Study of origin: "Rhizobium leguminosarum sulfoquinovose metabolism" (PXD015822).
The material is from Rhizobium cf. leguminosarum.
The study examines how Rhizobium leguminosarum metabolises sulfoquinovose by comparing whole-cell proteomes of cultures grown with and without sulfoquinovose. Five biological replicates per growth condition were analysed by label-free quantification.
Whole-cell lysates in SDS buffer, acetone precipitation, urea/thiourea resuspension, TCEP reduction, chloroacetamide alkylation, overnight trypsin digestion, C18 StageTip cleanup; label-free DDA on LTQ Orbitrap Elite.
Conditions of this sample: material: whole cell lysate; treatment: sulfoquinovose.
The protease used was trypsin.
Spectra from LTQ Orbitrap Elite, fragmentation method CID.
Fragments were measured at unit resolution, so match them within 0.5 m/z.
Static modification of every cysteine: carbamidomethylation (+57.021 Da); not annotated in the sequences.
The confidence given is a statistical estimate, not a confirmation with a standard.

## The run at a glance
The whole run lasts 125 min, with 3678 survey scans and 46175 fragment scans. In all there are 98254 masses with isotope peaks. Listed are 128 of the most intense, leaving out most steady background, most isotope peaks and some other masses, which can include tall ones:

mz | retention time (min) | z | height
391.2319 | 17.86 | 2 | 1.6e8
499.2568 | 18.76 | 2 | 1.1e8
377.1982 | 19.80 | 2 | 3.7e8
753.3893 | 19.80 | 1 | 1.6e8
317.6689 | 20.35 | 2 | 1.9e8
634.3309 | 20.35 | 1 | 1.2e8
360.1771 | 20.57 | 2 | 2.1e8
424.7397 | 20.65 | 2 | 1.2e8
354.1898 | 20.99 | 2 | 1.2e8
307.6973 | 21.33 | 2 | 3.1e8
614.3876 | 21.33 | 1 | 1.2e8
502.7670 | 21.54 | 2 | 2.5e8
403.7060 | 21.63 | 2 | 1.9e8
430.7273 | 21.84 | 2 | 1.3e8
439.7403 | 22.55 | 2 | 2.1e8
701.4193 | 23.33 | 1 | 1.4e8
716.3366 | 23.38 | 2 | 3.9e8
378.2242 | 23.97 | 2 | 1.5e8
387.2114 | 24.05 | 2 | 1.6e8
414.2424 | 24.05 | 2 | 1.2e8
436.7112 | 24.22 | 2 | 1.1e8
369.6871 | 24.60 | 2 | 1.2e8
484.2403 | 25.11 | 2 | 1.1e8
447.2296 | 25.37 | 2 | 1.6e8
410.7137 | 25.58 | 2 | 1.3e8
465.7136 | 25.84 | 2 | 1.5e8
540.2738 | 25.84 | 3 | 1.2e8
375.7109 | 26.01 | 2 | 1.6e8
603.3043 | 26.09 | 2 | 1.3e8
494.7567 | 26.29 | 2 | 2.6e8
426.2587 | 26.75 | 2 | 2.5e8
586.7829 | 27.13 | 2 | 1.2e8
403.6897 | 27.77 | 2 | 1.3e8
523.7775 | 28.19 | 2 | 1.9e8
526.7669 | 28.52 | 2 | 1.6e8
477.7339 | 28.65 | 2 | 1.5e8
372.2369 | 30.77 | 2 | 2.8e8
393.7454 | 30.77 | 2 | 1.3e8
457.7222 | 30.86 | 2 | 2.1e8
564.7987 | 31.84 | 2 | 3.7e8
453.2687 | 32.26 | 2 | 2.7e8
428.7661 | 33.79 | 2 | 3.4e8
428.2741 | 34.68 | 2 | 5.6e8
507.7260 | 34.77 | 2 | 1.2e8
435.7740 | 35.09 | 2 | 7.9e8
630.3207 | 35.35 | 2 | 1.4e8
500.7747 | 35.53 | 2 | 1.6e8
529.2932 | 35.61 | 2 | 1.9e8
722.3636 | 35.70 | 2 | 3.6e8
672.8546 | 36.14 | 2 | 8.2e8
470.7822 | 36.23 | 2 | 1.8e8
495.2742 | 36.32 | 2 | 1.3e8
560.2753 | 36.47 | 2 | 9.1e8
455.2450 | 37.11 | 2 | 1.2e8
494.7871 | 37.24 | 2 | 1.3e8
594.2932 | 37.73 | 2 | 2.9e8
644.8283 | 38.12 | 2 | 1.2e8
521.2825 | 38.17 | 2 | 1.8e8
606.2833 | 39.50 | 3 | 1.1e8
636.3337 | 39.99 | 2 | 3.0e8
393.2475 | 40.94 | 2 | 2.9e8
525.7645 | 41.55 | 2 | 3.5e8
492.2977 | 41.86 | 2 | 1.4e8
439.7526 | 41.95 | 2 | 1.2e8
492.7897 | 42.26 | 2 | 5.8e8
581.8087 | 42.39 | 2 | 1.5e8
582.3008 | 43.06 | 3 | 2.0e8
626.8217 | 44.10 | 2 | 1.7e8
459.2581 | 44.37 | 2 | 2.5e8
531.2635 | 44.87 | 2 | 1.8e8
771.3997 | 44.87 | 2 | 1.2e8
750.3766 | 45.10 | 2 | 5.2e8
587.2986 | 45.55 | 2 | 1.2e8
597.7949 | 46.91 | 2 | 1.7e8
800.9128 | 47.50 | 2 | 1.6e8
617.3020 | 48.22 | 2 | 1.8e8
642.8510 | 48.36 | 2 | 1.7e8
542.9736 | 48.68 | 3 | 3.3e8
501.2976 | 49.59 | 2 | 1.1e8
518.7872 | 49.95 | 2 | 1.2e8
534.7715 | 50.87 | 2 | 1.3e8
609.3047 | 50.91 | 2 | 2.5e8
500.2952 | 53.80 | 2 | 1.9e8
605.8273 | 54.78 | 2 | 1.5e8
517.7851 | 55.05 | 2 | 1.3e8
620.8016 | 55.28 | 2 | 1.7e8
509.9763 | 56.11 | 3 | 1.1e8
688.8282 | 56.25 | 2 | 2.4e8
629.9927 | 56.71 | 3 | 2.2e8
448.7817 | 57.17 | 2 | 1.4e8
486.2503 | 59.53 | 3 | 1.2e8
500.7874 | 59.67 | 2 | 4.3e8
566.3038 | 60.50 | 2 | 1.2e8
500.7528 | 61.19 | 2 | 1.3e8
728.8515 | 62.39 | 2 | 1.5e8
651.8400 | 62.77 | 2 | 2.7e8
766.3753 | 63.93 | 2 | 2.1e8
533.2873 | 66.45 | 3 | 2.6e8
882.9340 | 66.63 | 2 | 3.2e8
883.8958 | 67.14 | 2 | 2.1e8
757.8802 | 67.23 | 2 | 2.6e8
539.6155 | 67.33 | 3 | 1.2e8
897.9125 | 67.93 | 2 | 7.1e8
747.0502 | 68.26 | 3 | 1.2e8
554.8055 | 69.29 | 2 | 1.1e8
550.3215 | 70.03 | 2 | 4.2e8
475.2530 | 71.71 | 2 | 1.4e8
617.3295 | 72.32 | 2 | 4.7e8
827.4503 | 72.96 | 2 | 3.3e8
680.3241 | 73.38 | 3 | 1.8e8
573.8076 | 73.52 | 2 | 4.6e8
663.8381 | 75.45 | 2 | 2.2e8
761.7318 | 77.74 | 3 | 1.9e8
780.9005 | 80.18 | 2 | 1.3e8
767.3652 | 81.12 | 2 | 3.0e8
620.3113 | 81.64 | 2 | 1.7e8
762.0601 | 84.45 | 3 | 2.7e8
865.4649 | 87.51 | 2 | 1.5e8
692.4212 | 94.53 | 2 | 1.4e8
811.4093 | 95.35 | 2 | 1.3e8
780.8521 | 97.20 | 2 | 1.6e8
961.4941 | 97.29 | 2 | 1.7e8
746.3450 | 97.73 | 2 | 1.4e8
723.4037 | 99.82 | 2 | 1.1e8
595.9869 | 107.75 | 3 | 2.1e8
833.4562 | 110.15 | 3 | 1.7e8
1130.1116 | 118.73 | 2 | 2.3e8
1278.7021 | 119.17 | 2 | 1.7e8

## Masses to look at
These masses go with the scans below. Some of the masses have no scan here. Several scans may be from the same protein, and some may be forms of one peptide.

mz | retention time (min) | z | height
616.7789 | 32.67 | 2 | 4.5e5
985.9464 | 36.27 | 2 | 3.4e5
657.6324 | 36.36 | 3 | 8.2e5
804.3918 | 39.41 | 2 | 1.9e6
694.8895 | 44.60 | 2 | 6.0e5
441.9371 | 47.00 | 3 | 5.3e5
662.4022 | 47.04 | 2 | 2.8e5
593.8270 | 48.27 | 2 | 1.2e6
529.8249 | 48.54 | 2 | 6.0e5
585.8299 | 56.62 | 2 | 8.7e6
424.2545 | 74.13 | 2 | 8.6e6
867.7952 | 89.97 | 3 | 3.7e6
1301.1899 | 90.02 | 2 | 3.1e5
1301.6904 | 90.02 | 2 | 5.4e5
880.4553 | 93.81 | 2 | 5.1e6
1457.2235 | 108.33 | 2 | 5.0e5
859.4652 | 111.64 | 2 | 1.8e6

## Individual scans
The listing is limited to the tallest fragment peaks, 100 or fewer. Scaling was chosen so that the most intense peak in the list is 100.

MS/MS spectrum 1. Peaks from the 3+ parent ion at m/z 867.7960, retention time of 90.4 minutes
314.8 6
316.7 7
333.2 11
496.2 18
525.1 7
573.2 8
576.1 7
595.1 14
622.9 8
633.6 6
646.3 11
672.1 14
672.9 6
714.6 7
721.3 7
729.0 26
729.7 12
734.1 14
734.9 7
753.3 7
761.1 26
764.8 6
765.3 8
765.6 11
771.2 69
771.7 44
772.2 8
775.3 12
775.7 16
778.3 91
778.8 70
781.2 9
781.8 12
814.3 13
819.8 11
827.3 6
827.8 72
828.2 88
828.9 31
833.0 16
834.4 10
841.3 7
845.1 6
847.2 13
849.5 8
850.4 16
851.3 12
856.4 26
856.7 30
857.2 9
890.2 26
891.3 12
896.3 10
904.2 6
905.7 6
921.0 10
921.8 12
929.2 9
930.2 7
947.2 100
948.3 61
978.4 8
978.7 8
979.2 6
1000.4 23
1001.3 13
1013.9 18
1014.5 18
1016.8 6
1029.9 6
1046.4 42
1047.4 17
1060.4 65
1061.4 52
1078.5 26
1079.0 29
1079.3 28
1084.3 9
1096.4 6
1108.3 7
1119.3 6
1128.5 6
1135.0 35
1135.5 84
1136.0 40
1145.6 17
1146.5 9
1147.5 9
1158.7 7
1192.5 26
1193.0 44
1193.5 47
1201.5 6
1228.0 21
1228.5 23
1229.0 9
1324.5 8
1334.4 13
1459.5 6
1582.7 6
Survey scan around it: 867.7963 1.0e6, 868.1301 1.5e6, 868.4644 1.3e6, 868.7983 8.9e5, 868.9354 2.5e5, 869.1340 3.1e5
Top hit: NVVIDHGVIIPEGLVVGEDAELDAK
Confidence: 99%
Source protein: a variant or close relative of Glucose-1-phosphate adenylyltransferase (glgC, B5ZQ46, Rhizobium leguminosarum)
Fragment ions: 947.2 is y9, 778.3 is b15^2, 1135.5 is b22^2, 827.8 is y16^2 or b16^2, 771.2 is y15^2, 1060.4 is b10, 948.3 is y9+i, 1061.4 is b10+i, 1193.0 is b23^2, 1046.4 is y10, 856.7 is b17^2, 1079.0 is b21^2, 1079.3 is y21-18^2, 729.0 is b14^2, 890.2 is y8, 761.1 is y7, 1228.5 is b24^2, 1014.5 is b20^2, 1047.4 is y10+i, 1145.6 is y22^2 or y11, 672.1 is b13^2, 891.3 is y8+i, 646.3 is y6, 834.4 is b8, 921.0 is b18^2, 978.7 is b19^2, 573.2 is y11^2, 1128.5 is y11-17

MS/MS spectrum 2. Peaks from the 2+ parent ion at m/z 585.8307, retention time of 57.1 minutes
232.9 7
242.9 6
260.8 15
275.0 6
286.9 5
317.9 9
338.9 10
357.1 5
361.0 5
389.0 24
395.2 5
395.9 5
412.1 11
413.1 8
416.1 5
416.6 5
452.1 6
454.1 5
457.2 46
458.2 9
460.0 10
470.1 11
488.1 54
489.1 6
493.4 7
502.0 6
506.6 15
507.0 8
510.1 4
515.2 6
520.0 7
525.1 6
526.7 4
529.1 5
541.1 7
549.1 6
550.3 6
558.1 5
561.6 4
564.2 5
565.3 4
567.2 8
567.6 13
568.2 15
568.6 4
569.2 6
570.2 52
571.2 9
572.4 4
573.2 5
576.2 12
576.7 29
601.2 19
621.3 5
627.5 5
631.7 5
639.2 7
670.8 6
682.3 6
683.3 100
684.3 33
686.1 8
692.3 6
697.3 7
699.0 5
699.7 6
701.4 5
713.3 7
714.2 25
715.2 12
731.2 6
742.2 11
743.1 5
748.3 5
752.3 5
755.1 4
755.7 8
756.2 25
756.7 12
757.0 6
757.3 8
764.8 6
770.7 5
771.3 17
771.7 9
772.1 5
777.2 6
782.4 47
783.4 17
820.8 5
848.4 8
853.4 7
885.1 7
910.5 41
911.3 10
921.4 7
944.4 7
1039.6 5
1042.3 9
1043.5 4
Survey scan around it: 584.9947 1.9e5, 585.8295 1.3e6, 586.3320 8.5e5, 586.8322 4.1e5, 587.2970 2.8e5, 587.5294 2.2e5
Top hit: MEGAVILPNVK
Confidence: 99%
Source protein: a variant or close relative of Glucose-1-phosphate adenylyltransferase (glgC, B5ZQ46, Rhizobium leguminosarum)
Fragment ions: 683.3 is y6, 488.1 is b5, 570.2 is y5, 782.4 is y7, 457.2 is y4, 910.5 is y9, 684.3 is y6+i, 576.7 is p-18^2, 714.2 is b7, 389.0 is b4, 601.2 is b6, 783.4 is y7+i, 260.8 is b2, 715.2 is b7+i, 470.1 is b5-18, 911.3 is y9+i, 571.2 is y5+i, 317.9 is b3, 458.2 is y4+i, 232.9 is a2, 853.4 is y8, 489.1 is b5+i, 242.9 is b2-18, 361.0 is a4

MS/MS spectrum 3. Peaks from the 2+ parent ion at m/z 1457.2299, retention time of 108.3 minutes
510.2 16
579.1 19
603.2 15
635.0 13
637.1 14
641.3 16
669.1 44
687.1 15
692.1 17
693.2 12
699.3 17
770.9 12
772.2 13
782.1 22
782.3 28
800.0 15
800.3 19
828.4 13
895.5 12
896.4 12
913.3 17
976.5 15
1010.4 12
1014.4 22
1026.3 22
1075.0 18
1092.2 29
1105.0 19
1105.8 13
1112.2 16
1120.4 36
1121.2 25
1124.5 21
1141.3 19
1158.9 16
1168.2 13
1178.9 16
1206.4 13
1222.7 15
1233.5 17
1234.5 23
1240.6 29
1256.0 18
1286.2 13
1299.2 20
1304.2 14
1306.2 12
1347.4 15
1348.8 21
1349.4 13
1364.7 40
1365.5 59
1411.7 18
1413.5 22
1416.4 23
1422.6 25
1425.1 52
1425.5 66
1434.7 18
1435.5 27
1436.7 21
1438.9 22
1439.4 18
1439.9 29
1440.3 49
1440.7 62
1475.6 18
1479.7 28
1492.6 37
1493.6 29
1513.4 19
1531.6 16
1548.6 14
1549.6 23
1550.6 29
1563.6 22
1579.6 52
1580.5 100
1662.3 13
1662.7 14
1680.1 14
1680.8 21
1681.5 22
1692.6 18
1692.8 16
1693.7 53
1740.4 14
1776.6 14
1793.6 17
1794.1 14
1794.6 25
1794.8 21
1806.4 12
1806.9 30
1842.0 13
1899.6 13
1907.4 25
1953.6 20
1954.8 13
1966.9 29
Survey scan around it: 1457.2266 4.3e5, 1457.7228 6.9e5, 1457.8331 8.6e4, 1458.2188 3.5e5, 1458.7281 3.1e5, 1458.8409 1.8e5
Top hit: GSATSSVVSGDCIISGAMLNNSLLFTGVR
Confidence: 98%
Source protein: a variant or close relative of Glucose-1-phosphate adenylyltransferase (glgC, B5ZQ46, Rhizobium leguminosarum)
Fragment ions: 1579.6 is y15, 1364.7 is y12, 1492.6 is y14, 1120.4 is y10, 1493.6 is y14+i, 1435.5 is y13, 1549.6 is b17, 1436.7 is y13+i, 1299.2 is y25^2, 579.1 is y5, 1692.6 is y16, 1475.6 is y14-17, 692.1 is y6, 1233.5 is y11, 1793.6 is b19, 1531.6 is b17-18

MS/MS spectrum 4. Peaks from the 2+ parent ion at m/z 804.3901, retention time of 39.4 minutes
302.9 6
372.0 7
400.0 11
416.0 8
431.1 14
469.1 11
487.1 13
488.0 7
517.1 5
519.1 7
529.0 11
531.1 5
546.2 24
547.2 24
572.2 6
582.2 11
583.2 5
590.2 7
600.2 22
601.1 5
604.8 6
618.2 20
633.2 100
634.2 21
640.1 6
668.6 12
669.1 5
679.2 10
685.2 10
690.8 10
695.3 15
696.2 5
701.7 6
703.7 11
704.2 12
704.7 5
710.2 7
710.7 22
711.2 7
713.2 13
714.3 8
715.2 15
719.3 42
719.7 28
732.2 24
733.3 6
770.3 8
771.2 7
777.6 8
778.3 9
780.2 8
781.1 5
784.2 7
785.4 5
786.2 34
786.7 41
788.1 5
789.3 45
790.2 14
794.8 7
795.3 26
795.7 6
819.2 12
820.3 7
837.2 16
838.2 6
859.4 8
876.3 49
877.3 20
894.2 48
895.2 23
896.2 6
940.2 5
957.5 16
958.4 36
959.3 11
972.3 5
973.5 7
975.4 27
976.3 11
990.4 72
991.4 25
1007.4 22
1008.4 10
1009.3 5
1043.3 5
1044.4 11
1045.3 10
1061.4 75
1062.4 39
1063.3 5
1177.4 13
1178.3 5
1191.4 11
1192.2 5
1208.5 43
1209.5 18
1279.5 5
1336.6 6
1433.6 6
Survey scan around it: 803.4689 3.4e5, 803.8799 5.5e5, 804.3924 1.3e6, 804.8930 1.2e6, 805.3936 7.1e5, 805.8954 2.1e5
Top hit: GITGAFANSGVSDQQR
Confidence: 99%
Source protein: Pyrroline-5-carboxylate reductase (proC, A0A7Y2W6E9, Rhizobium laguerreae)
Fragment ions: 633.2 is y5, 1061.4 is y10, 990.4 is y9, 876.3 is y8, 789.3 is y7, 1208.5 is y11, 719.3 is y14^2, 958.4 is b11-17, 975.4 is b11, 795.3 is p-18^2, 991.4 is y9+i, 732.2 is y6 or b8, 546.2 is y4, 547.2 is b6, 600.2 is b7-18, 634.2 is y5+i, 618.2 is b7, 877.3 is y8+i, 1209.5 is y11+i, 715.2 is b8-17 or y6-17, 431.1 is y3, 790.2 is y7+i, 1177.4 is b13, 819.2 is b9, 668.6 is y13^2, 959.3 is b11-17+i, 1044.4 is b12-18 or y10-17, 529.0 is y4-17 or b6-18, 1191.4 is y11-17, 400.0 is b5, 976.3 is b11+i, 859.4 is b10-17 or y8-17, 590.2 is a7, 372.0 is a5, 519.1 is a6, 820.3 is b9+i, 604.8 is y11^2, 302.9 is y2, 1336.6 is y13, 1433.6 is b15, 601.1 is b7-18+i, 972.3 is y9-18, 1192.2 is y11-17+i, 531.1 is y10^2, 1043.3 is y10-18, 1279.5 is y12, 1178.3 is b13+i

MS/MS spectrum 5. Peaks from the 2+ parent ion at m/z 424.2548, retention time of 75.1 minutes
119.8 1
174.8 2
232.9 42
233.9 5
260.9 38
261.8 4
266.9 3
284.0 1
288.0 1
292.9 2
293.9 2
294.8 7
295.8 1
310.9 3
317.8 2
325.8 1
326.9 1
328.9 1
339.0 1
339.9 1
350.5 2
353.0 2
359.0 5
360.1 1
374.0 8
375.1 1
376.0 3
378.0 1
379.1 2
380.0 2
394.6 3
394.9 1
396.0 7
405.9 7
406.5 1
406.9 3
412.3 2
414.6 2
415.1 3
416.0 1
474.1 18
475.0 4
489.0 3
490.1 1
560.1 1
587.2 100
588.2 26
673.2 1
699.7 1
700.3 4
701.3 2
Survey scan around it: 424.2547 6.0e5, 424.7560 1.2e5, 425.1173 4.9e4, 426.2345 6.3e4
Top hit: FLLDALR
Confidence: 80%
Lower-ranked matches: IFLDAIR [5%]; FLIGEIR [5%]
The fragments do not clearly separate these candidates.
Source protein: Glucose-1-phosphate adenylyltransferase (glgC, B5ZQ46, Rhizobium leguminosarum), if the peptide is right
Fragment ions, taking the likeliest candidate: 587.2 is y5, 232.9 is a2, 260.9 is b2, 588.2 is y5+i, 474.1 is y4, 374.0 is b3, 359.0 is y3, 475.0 is y4+i, 700.3 is y6, 489.0 is b4, 415.1 is p-18^2, 293.9 is y5^2, 350.5 is y6^2, 701.3 is y6+i, 375.1 is b3+i, 360.1 is y3+i, 490.1 is b4+i

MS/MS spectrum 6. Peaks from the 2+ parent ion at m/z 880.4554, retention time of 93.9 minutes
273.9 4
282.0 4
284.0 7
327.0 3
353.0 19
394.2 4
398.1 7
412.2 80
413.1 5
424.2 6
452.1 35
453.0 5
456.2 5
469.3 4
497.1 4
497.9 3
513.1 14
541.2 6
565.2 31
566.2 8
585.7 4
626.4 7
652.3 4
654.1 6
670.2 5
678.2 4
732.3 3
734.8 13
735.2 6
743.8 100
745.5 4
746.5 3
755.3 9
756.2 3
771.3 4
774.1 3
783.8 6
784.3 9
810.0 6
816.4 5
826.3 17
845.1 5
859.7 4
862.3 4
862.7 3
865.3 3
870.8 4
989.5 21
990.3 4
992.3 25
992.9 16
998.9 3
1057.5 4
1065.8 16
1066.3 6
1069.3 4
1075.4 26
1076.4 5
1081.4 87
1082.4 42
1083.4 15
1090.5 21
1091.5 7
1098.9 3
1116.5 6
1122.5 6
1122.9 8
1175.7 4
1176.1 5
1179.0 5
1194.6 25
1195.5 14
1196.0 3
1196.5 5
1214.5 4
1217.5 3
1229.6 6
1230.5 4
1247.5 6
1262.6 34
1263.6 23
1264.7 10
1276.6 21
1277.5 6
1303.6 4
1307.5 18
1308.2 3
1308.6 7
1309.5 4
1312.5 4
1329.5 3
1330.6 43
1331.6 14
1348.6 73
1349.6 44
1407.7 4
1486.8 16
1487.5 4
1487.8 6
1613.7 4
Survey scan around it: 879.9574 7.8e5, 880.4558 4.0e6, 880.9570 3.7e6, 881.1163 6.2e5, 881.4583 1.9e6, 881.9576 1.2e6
Top hit: SWPIWTYAEITPPAK
Confidence: 99%
Source protein: Glucose-1-phosphate adenylyltransferase (glgC, B5ZQ46, Rhizobium leguminosarum)
Fragment ions: 743.8 is y13^2, 412.2 is y4, 1348.6 is b11, 1349.6 is b11+i, 1330.6 is b11-18, 1276.6 is y11, 1090.5 is y10, 989.5 is y9, 353.0 is b3-18, 826.3 is y8, 1486.8 is y13, 1331.6 is b11-18+i, 513.1 is y5, 734.8 is y13-18^2, 755.3 is y7, 626.4 is y6, 1091.5 is y10+i, 1229.6 is b10-18, 1247.5 is b10, 1116.5 is b9-18, 1277.5 is y11+i, 413.1 is y4+i, 456.2 is a4, 670.2 is b5, 1613.7 is b14, 652.3 is b5-18, 394.2 is y4-18, 771.3 is b6, 1230.5 is b10-18+i, 990.3 is y9+i, 756.2 is y7+i

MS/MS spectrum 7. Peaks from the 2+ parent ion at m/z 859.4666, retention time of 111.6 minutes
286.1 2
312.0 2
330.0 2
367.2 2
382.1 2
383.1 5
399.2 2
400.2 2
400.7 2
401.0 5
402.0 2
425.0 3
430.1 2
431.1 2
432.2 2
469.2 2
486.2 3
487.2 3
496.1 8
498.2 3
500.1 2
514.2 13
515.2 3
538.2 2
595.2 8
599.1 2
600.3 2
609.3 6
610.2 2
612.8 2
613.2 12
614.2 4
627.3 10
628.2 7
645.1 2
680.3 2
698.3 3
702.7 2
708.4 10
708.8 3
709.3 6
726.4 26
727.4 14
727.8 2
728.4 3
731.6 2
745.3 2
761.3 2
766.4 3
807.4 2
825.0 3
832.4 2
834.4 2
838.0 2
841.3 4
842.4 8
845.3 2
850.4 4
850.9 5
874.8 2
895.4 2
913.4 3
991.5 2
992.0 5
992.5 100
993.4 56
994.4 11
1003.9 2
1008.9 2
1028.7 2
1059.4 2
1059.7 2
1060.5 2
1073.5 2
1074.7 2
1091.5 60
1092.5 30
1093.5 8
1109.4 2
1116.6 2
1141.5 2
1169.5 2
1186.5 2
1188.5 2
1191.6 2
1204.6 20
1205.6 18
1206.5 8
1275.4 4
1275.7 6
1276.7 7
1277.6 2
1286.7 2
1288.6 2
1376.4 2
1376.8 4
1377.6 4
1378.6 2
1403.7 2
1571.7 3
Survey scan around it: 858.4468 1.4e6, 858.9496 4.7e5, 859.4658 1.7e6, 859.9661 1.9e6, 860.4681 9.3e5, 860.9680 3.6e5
Top hit: IDLTAIVPELDIYDK
Confidence: 99%
Source protein: Glucose-1-phosphate adenylyltransferase (glgC, B5ZQ46, Rhizobium leguminosarum)
Fragment ions: 992.5 is y8, 1091.5 is y9, 993.4 is y8+i, 1092.5 is y9+i, 726.4 is b7, 1204.6 is y10, 1205.6 is y10+i, 727.4 is b7+i, 514.2 is b5, 708.4 is b7-18, 627.3 is b6, 496.1 is b5-18, 609.3 is b6-18, 1376.8 is y12, 515.2 is b5+i, 1571.7 is b14, 486.2 is a5, 766.4 is y6, 745.3 is y13^2, 1186.5 is y10-18, 538.2 is y4, 610.2 is b6-18+i

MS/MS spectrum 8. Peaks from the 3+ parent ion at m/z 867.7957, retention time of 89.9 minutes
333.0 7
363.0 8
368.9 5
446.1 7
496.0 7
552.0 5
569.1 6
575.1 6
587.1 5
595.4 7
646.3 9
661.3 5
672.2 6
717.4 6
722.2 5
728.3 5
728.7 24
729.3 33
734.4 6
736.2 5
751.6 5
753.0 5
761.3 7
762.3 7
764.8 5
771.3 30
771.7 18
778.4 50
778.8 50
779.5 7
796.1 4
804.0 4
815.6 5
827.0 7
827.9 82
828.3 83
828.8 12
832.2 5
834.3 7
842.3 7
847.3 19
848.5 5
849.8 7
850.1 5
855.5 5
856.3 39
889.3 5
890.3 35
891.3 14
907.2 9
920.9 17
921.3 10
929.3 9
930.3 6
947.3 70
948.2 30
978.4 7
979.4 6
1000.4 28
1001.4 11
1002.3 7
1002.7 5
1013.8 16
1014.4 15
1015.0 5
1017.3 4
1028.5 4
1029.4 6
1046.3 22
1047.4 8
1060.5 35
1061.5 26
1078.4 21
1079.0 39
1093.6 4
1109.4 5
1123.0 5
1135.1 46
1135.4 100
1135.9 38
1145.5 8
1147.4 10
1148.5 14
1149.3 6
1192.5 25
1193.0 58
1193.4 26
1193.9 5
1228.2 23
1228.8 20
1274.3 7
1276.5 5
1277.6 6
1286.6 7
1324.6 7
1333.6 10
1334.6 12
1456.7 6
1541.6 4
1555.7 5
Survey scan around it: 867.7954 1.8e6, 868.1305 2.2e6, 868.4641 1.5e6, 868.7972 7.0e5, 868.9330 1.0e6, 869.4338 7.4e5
The same precursor as scan 1. Shared peaks include that scan's b23^2, b24^2, y6, y7, y8, y9, y10 and y15^2.
Top hit: NVVIDHGVIIPEGLVVGEDAELDAK
Confidence: 99%
Source protein: a variant or close relative of Glucose-1-phosphate adenylyltransferase (glgC, B5ZQ46, Rhizobium leguminosarum)
Fragment ions: 1135.4 is b22^2, 827.9 is y16^2 or b16^2, 947.3 is y9, 1193.0 is b23^2, 778.4 is b15^2, 1079.0 is b21^2, 856.3 is b17^2, 1060.5 is b10, 890.3 is y8, 729.3 is b14^2, 771.3 is y15^2, 948.2 is y9+i, 1061.5 is b10+i, 1228.2 is b24^2, 1046.3 is y10, 847.3 is b17-18^2, 920.9 is b18^2, 1013.8 is b20^2, 891.3 is y8+i, 929.3 is y9-18, 646.3 is y6, 1047.4 is y10+i, 1145.5 is y11, 1286.6 is b12, 333.0 is y3, 978.4 is b19^2, 761.3 is y7, 834.3 is b8, 446.1 is y4, 672.2 is b13^2, 1029.4 is y10-17, 575.1 is y5, 1456.7 is b14, 1555.7 is b15, 661.3 is b6-17, 1028.5 is y10-18, 1541.6 is y15

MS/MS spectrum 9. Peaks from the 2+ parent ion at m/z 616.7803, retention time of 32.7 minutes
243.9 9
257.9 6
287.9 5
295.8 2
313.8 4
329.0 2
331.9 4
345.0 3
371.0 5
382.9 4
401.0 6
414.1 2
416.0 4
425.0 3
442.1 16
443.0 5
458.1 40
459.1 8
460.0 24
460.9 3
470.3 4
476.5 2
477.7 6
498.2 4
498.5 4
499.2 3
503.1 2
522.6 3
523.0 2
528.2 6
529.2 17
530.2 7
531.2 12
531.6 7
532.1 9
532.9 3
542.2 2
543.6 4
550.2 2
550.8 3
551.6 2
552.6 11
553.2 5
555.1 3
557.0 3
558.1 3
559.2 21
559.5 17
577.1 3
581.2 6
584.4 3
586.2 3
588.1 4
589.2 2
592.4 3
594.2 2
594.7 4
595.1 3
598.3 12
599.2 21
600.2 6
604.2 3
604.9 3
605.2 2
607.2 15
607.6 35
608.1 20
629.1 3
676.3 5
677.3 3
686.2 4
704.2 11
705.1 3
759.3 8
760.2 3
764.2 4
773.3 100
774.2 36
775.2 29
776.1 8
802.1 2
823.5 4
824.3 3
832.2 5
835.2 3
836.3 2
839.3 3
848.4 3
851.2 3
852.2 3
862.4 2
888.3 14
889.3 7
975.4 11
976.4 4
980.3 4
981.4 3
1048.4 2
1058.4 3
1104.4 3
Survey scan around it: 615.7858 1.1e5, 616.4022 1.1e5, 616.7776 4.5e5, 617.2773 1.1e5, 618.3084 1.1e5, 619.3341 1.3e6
Top hit: GAESDPFAGPER
Confidence: 99%
Source protein: EF-P lysine aminoacylase GenX (A4A59_06860, A0A154ISI4, Rhizobium leguminosarum)
Fragment ions: 773.3 is y7, 458.1 is y4, 774.2 is y7+i, 607.6 is p-18^2, 460.0 is b5, 529.2 is y5, 442.1 is b5-18, 888.3 is y8, 704.2 is b7, 975.4 is y9, 552.6 is y10^2, 459.1 is y4+i, 889.3 is y8+i, 530.2 is y5+i, 401.0 is y3, 257.9 is b3, 676.3 is y6, 832.2 is b9, 443.0 is b5-18+i, 976.4 is y9+i, 686.2 is b7-18, 460.9 is b5+i, 345.0 is b4, 1058.4 is b11, 557.0 is b6, 705.1 is b7+i, 677.3 is y6+i, 1104.4 is y10

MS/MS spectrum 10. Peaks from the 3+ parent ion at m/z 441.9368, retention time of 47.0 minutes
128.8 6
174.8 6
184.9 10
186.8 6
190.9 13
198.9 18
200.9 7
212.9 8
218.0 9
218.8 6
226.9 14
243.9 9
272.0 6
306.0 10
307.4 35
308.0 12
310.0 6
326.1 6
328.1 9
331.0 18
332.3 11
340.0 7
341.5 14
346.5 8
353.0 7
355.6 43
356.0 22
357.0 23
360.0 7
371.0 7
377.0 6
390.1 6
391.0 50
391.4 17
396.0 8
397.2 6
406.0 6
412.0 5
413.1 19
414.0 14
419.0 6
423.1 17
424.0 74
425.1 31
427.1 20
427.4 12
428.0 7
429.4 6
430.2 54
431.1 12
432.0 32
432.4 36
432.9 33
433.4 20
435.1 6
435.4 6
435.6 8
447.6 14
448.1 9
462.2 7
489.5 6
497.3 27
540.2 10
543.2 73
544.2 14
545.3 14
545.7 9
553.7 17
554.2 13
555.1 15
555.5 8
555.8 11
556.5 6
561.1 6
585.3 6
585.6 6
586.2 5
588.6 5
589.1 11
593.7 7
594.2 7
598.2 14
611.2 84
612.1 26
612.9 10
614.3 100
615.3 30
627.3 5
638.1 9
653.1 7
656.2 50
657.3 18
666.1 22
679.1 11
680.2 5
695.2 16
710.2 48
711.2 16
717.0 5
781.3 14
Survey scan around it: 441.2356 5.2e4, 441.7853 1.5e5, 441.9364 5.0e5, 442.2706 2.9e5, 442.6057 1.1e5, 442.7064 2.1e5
Top hit: AGAKPDAVALVLAK
Confidence: 99%
Source protein: 7-methyl-GTP pyrophosphatase (HLI17_05160, A0A7Y2R1K9, Rhizobium laguerreae)
Fragment ions: 614.3 is y6, 611.2 is b7, 543.2 is y5, 430.2 is y4, 391.0 is b9^2, 710.2 is b8, 355.6 is b8^2, 615.3 is y6+i, 497.3 is b11^2, 612.1 is b7+i, 357.0 is y7^2, 413.1 is y4-17, 331.0 is y3, 553.7 is b12^2 or y11-18^2, 711.2 is b8+i, 544.2 is y5+i, 781.3 is b9, 598.2 is y12^2, 447.6 is b10^2, 431.1 is y4+i, 589.1 is b13^2 or y12-18^2, 306.0 is b7^2, 328.1 is b4, 218.0 is y2, 594.2 is b7-17, 128.8 is b2

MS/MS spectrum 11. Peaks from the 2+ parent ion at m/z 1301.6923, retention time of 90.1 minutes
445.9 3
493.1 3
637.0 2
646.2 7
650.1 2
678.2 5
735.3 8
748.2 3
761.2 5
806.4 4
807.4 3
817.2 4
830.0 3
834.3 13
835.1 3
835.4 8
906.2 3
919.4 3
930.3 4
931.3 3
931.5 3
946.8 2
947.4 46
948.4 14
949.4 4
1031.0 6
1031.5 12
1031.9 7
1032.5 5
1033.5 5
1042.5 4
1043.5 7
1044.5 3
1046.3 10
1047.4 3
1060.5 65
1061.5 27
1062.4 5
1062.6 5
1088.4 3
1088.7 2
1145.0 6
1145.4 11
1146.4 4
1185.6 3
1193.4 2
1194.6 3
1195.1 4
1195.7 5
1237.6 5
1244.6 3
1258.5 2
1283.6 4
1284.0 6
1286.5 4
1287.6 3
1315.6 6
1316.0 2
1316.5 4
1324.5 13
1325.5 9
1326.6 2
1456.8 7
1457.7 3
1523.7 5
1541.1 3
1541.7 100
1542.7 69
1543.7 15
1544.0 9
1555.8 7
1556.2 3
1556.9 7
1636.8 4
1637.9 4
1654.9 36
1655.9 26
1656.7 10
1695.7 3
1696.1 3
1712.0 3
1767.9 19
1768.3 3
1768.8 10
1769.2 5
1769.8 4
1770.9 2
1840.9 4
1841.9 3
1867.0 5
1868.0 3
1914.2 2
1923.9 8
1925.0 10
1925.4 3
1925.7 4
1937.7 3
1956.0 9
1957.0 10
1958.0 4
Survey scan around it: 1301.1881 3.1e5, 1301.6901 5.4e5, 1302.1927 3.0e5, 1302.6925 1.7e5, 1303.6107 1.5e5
Against scan 1, the neutral mass is about 1.00 Da heavier. Shared peaks include scan 1's y6, y7, y9 and y10.
Top hit: N(+0.98)VVIDHGVIIPEGLVVGEDAELDAK
Confidence: 55%
Lower-ranked matches: NVVIDHGVIIPEGLVVGEDAELDAK isolated at M+1 [35%]
The extra dalton could be deamidation or an isotope peak.
Source protein: a variant or close relative of Glucose-1-phosphate adenylyltransferase (glgC, B5ZQ46, Rhizobium leguminosarum)
Fragment ions, taking the likeliest candidate: 1541.7 is y15, 1542.7 is y15+i, 947.4 is y9, 1654.9 is y16, 1061.5 is b10, 1767.9 is y17, 1031.5 is y20^2, 1145.4 is y11, 1957.0 is b19, 1046.3 is y10, 1925.0 is y19+i, 835.4 is b8, 1923.9 is y19, 1043.5 is b10-18, 646.2 is y6, 1145.0 is y22^2, 1315.6 is y13, 1523.7 is y15-18, 1033.5 is a10, 761.2 is y7, 1062.4 is b10+i, 1867.0 is y18, 1146.4 is y11+i, 1958.0 is b19+i, 1636.8 is y16-18, 1047.4 is y10+i, 1841.9 is b18, 1287.6 is b12, 1868.0 is y18+i, 1194.6 is y23^2

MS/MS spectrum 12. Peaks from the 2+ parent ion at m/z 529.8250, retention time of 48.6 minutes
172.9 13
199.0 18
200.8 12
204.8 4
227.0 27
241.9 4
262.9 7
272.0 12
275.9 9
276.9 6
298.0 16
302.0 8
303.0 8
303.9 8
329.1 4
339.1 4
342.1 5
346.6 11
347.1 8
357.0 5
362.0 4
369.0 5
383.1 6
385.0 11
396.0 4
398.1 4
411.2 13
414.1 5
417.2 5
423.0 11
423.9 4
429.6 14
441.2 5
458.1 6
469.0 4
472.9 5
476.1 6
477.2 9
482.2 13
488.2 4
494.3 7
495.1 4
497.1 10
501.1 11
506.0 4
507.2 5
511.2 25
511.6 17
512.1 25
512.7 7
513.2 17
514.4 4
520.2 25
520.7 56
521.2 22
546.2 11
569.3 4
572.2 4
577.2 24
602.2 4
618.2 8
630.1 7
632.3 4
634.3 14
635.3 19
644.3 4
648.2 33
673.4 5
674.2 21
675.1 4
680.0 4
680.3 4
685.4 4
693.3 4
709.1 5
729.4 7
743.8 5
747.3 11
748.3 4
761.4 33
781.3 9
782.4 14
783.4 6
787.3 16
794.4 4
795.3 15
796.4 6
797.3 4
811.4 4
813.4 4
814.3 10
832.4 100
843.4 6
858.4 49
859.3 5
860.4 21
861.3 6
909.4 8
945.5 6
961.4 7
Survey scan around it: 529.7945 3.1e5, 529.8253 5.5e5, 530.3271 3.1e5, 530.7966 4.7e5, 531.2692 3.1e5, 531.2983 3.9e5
Top hit: ILALATETVK
Confidence: 99%
Source protein: EF-P lysine aminoacylase GenX (A4A59_06860, A0A154ISI4, Rhizobium leguminosarum)
Fragment ions: 832.4 is y8, 520.7 is p-18^2, 761.4 is y7, 648.2 is y6, 227.0 is b2, 577.2 is y5, 199.0 is a2, 298.0 is b3, 795.3 is b8-18, 482.2 is b5, 411.2 is b4, 814.3 is y8-18, 347.1 is y3, 383.1 is a4, 796.4 is b8-18+i, 476.1 is y4, 945.5 is y9, 813.4 is b8, 329.1 is y3-18

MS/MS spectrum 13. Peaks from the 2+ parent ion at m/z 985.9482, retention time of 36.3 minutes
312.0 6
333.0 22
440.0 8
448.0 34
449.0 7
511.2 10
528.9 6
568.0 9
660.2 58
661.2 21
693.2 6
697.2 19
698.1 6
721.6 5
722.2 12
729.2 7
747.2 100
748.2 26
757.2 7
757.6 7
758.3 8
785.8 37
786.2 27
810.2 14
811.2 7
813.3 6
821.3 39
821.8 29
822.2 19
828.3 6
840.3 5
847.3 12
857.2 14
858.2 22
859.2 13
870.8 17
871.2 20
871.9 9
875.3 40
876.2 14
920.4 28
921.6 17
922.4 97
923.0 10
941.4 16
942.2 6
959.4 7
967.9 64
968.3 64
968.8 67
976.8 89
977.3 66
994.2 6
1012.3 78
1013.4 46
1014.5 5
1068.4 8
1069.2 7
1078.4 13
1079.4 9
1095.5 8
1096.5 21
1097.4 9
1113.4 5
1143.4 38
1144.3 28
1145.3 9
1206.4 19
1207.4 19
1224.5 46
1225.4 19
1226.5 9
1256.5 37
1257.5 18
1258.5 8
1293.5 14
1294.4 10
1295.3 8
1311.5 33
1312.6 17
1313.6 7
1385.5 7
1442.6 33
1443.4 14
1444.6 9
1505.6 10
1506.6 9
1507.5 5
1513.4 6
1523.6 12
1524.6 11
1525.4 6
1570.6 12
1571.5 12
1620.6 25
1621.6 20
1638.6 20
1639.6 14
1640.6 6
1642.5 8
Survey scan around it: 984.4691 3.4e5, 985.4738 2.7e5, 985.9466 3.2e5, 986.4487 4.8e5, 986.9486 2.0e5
Top hit: ETVAGAGELMHQSPDDASR
Confidence: 99%
Source protein: Pyrroline-5-carboxylate reductase (proC, A0A7Y2W6E9, Rhizobium laguerreae)
Fragment ions: 747.2 is y7, 976.8 is p-18^2, 1012.3 is y9, 660.2 is y6, 1224.5 is b12, 1013.4 is y9+i, 875.3 is y8, 821.3 is y16^2, 1143.4 is y10, 785.8 is y15^2, 1256.5 is y11, 448.0 is y4, 1442.6 is y13, 1311.5 is b13, 1144.3 is y10+i, 748.2 is y7+i, 1620.6 is b16-18, 858.2 is y8-17, 333.0 is y3, 661.2 is y6+i, 1096.5 is b11, 1638.6 is b16, 1207.4 is b12-17, 697.2 is b8-18, 1225.4 is b12+i, 1206.4 is b12-18, 1257.5 is y11+i, 870.8 is y17^2, 1312.6 is b13+i, 941.4 is b10-18, 1443.4 is y13+i, 1293.5 is b13-18, 1639.6 is b16+i, 876.2 is y8+i, 859.2 is y8-17+i, 1078.4 is b11-18, 1570.6 is y15, 1571.5 is y15+i, 1523.6 is b15, 1524.6 is b15+i, 1294.4 is b13-18+i, 1505.6 is b15-18, 511.2 is b6-18, 1079.4 is b11-18+i, 1097.4 is b11+i, 1068.4 is a11, 440.0 is b5-18, 959.4 is b10, 449.0 is y4+i, 729.2 is y7-18, 1385.5 is y12, 757.2 is y14^2, 693.2 is y12^2, 312.0 is b3-18, 942.2 is b10-18+i, 994.2 is y9-18, 828.3 is b9, 721.6 is y13^2

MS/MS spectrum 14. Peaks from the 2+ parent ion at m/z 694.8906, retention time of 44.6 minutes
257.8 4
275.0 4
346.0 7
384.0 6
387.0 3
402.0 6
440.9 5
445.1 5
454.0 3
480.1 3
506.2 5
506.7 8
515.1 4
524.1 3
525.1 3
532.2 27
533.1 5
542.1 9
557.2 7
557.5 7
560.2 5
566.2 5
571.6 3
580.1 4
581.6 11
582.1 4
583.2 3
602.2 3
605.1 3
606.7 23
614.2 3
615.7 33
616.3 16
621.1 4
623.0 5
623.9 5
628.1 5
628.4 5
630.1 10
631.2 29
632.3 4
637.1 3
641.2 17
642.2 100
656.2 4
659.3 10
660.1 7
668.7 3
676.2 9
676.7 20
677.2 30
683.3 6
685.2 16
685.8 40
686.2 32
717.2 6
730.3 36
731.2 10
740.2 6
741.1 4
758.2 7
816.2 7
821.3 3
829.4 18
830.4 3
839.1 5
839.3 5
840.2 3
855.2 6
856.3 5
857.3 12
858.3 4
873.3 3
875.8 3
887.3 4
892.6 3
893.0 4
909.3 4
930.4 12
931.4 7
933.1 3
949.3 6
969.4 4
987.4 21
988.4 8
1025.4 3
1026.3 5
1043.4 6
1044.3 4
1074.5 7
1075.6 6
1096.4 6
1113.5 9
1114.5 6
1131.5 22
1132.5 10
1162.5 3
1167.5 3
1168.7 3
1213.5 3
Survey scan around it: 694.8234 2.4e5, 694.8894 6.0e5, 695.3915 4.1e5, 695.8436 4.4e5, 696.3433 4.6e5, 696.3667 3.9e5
Top hit: SAVGSGTVVVSVAAGK
Confidence: 99%
Source protein: Pyrroline-5-carboxylate reductase (proC, A0A7Y2W6E9, Rhizobium laguerreae)
Fragment ions: 642.2 is y15-18^2 or b8-17, 685.8 is p-18^2, 730.3 is y8, 615.7 is y14^2, 631.2 is y7, 532.2 is y6, 606.7 is y14-18^2, 1131.5 is y13, 987.4 is y11, 829.4 is y9, 641.2 is b8-18, 857.3 is b10, 930.4 is y10, 659.3 is b8, 1132.5 is y13+i, 731.2 is y8+i, 1113.5 is y13-18, 542.1 is b7-18, 988.4 is y11+i, 346.0 is y4, 758.2 is b9, 931.4 is y10+i, 1074.5 is y12, 740.2 is b9-18, 402.0 is b5, 1043.4 is b12, 1096.4 is b13-18, 384.0 is b5-18, 1075.6 is y12+i, 445.1 is y5, 560.2 is b7, 839.3 is b10-18, 533.1 is y6+i, 275.0 is y3, 1044.3 is b12+i, 858.3 is b10+i, 969.4 is y11-18, 632.3 is y7+i, 1213.5 is y14-17, 1167.5 is b14-18, 1025.4 is b12-18, 830.4 is y9+i, 840.2 is b10-18+i

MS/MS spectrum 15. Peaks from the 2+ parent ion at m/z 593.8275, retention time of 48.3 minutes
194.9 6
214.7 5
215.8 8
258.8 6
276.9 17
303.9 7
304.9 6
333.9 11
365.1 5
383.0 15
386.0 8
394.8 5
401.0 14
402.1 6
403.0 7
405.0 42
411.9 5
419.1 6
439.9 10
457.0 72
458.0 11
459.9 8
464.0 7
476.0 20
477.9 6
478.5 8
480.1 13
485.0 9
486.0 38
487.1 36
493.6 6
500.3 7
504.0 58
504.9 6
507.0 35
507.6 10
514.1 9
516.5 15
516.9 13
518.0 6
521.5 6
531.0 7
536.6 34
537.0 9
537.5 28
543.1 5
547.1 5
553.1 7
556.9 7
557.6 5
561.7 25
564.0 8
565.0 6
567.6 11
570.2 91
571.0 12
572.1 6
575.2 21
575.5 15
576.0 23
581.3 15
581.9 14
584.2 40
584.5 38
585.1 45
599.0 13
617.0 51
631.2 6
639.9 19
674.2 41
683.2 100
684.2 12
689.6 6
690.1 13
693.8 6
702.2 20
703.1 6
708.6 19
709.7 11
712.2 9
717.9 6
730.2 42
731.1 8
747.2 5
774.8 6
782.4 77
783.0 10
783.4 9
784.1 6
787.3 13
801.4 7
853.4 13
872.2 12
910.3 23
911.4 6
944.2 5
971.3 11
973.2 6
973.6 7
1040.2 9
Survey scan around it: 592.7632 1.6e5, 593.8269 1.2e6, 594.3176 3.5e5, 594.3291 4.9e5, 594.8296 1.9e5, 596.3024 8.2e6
Relative to scan 2, the neutral mass is about 15.99 Da heavier. Shared peaks include scan 2's y4, y5, y6, y7, y8 and y9. Shifted by that mass: scan 2's b2 to 276.9, b3 to 333.9, b4 to 405.0, b5 to 504.0, b6 to 617.0.
Top hit: M(+15.99)EGAVILPNVK
Confidence: 99%
Source protein: a variant or close relative of Glucose-1-phosphate adenylyltransferase (glgC, B5ZQ46, Rhizobium leguminosarum)
Fragment ions: 683.2 is y6, 570.2 is y5, 782.4 is y7, 457.0 is y4, 504.0 is b5, 617.0 is b6, 585.1 is p-18^2, 730.2 is b7, 405.0 is b4, 486.0 is b5-18, 910.3 is y9, 702.2 is a7, 476.0 is a5, 276.9 is b2, 853.4 is y8, 599.0 is b6-18, 684.2 is y6+i, 571.0 is y5+i, 333.9 is b3, 458.0 is y4+i, 1040.2 is b10, 712.2 is b7-18, 731.1 is b7+i, 553.1 is y5-17, 504.9 is b5+i, 911.4 is y9+i

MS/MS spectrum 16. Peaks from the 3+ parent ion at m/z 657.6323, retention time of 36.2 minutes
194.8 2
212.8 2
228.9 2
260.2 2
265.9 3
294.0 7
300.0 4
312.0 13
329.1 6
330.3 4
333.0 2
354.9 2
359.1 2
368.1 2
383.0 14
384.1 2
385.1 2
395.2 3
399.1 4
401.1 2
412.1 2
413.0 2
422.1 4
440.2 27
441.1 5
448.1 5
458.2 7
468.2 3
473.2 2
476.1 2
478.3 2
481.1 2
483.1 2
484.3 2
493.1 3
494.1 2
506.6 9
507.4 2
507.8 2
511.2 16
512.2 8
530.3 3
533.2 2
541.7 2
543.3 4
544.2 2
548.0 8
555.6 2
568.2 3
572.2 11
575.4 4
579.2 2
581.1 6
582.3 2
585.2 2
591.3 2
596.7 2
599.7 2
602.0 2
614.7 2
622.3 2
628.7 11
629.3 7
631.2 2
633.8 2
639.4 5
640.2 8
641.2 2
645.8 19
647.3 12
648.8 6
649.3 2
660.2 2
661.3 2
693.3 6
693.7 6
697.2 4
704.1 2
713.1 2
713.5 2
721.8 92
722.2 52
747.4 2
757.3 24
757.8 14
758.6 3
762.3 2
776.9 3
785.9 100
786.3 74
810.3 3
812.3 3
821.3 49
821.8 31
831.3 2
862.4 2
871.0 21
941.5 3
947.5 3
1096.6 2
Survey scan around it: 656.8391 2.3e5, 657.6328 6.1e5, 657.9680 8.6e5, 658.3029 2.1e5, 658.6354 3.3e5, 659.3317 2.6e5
Same neutral mass as scan 13, at another charge and at about the same time. Recurring here: that scan's y6, y7, y12^2, y13^2, y14^2, y15^2, y16^2 and y17^2.
Top hit: ETVAGAGELMHQSPDDASR
Confidence: 99%
Source protein: Pyrroline-5-carboxylate reductase (proC, A0A7Y2W6E9, Rhizobium laguerreae)
Fragment ions: 785.9 is y15^2, 721.8 is y13^2, 821.3 is y16^2, 440.2 is b5-18, 757.3 is y14^2, 871.0 is y17^2, 511.2 is b6-18, 647.3 is b13-18^2, 628.7 is y11^2, 572.2 is y10^2, 506.6 is y9^2, 548.0 is y16^3, 458.2 is b5, 693.3 is y12^2, 448.1 is y4, 441.1 is b5-18+i, 568.2 is b7-18, 401.1 is b4, 747.4 is y7, 660.2 is y6

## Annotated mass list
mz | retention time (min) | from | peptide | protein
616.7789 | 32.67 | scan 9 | GAESDPFAGPER | EF-P lysine aminoacylase GenX (A0A154ISI4)
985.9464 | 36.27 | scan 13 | ETVAGAGELMHQSPDDASR | proC
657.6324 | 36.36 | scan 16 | ETVAGAGELMHQSPDDASR | proC
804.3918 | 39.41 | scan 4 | GITGAFANSGVSDQQR | proC
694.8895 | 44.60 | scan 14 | SAVGSGTVVVSVAAGK | proC
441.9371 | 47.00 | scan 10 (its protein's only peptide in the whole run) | AGAKPDAVALVLAK | 7-methyl-GTP pyrophosphatase (A0A7Y2R1K9) (rests on one peptide)
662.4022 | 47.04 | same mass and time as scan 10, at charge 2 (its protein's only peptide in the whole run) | AGAKPDAVALVLAK | 7-methyl-GTP pyrophosphatase (A0A7Y2R1K9) (rests on one peptide)
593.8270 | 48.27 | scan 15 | M(+15.99)EGAVILPNVK | a variant or close relative of glgC
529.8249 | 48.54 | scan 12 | ILALATETVK | EF-P lysine aminoacylase GenX (A0A154ISI4)
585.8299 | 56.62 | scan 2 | MEGAVILPNVK | a variant or close relative of glgC
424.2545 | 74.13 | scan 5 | FLLDALR (uncertain) | glgC, if the peptide is right
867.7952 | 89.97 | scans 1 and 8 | NVVIDHGVIIPEGLVVGEDAELDAK | a variant or close relative of glgC
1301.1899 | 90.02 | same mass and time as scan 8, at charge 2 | NVVIDHGVIIPEGLVVGEDAELDAK | a variant or close relative of glgC
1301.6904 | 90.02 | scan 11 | N(+0.98)VVIDHGVIIPEGLVVGEDAELDAK (uncertain) | a variant or close relative of glgC
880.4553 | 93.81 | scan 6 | SWPIWTYAEITPPAK | glgC
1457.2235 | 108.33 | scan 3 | GSATSSVVSGDCIISGAMLNNSLLFTGVR | a variant or close relative of glgC
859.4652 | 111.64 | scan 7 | IDLTAIVPELDIYDK | glgC

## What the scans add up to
- Scans 1, 2, 3, 6, 7, 8, 11 and 15: 5 peptides of Glucose-1-phosphate adenylyltransferase (glgC, B5ZQ46, Rhizobium leguminosarum) or of its close relatives. Scan 5 may belong here too.
- Scans 4, 13, 14 and 16: 3 peptides of Pyrroline-5-carboxylate reductase (proC, A0A7Y2W6E9, Rhizobium laguerreae). These scans cover residues 91-106, 134-149 and 212-230 of its 275 residues.
- Scans 9 and 12: 2 peptides of EF-P lysine aminoacylase GenX (A4A59_06860, A0A154ISI4, Rhizobium leguminosarum). These scans cover residues 140-149 and 157-168 of its 353 residues.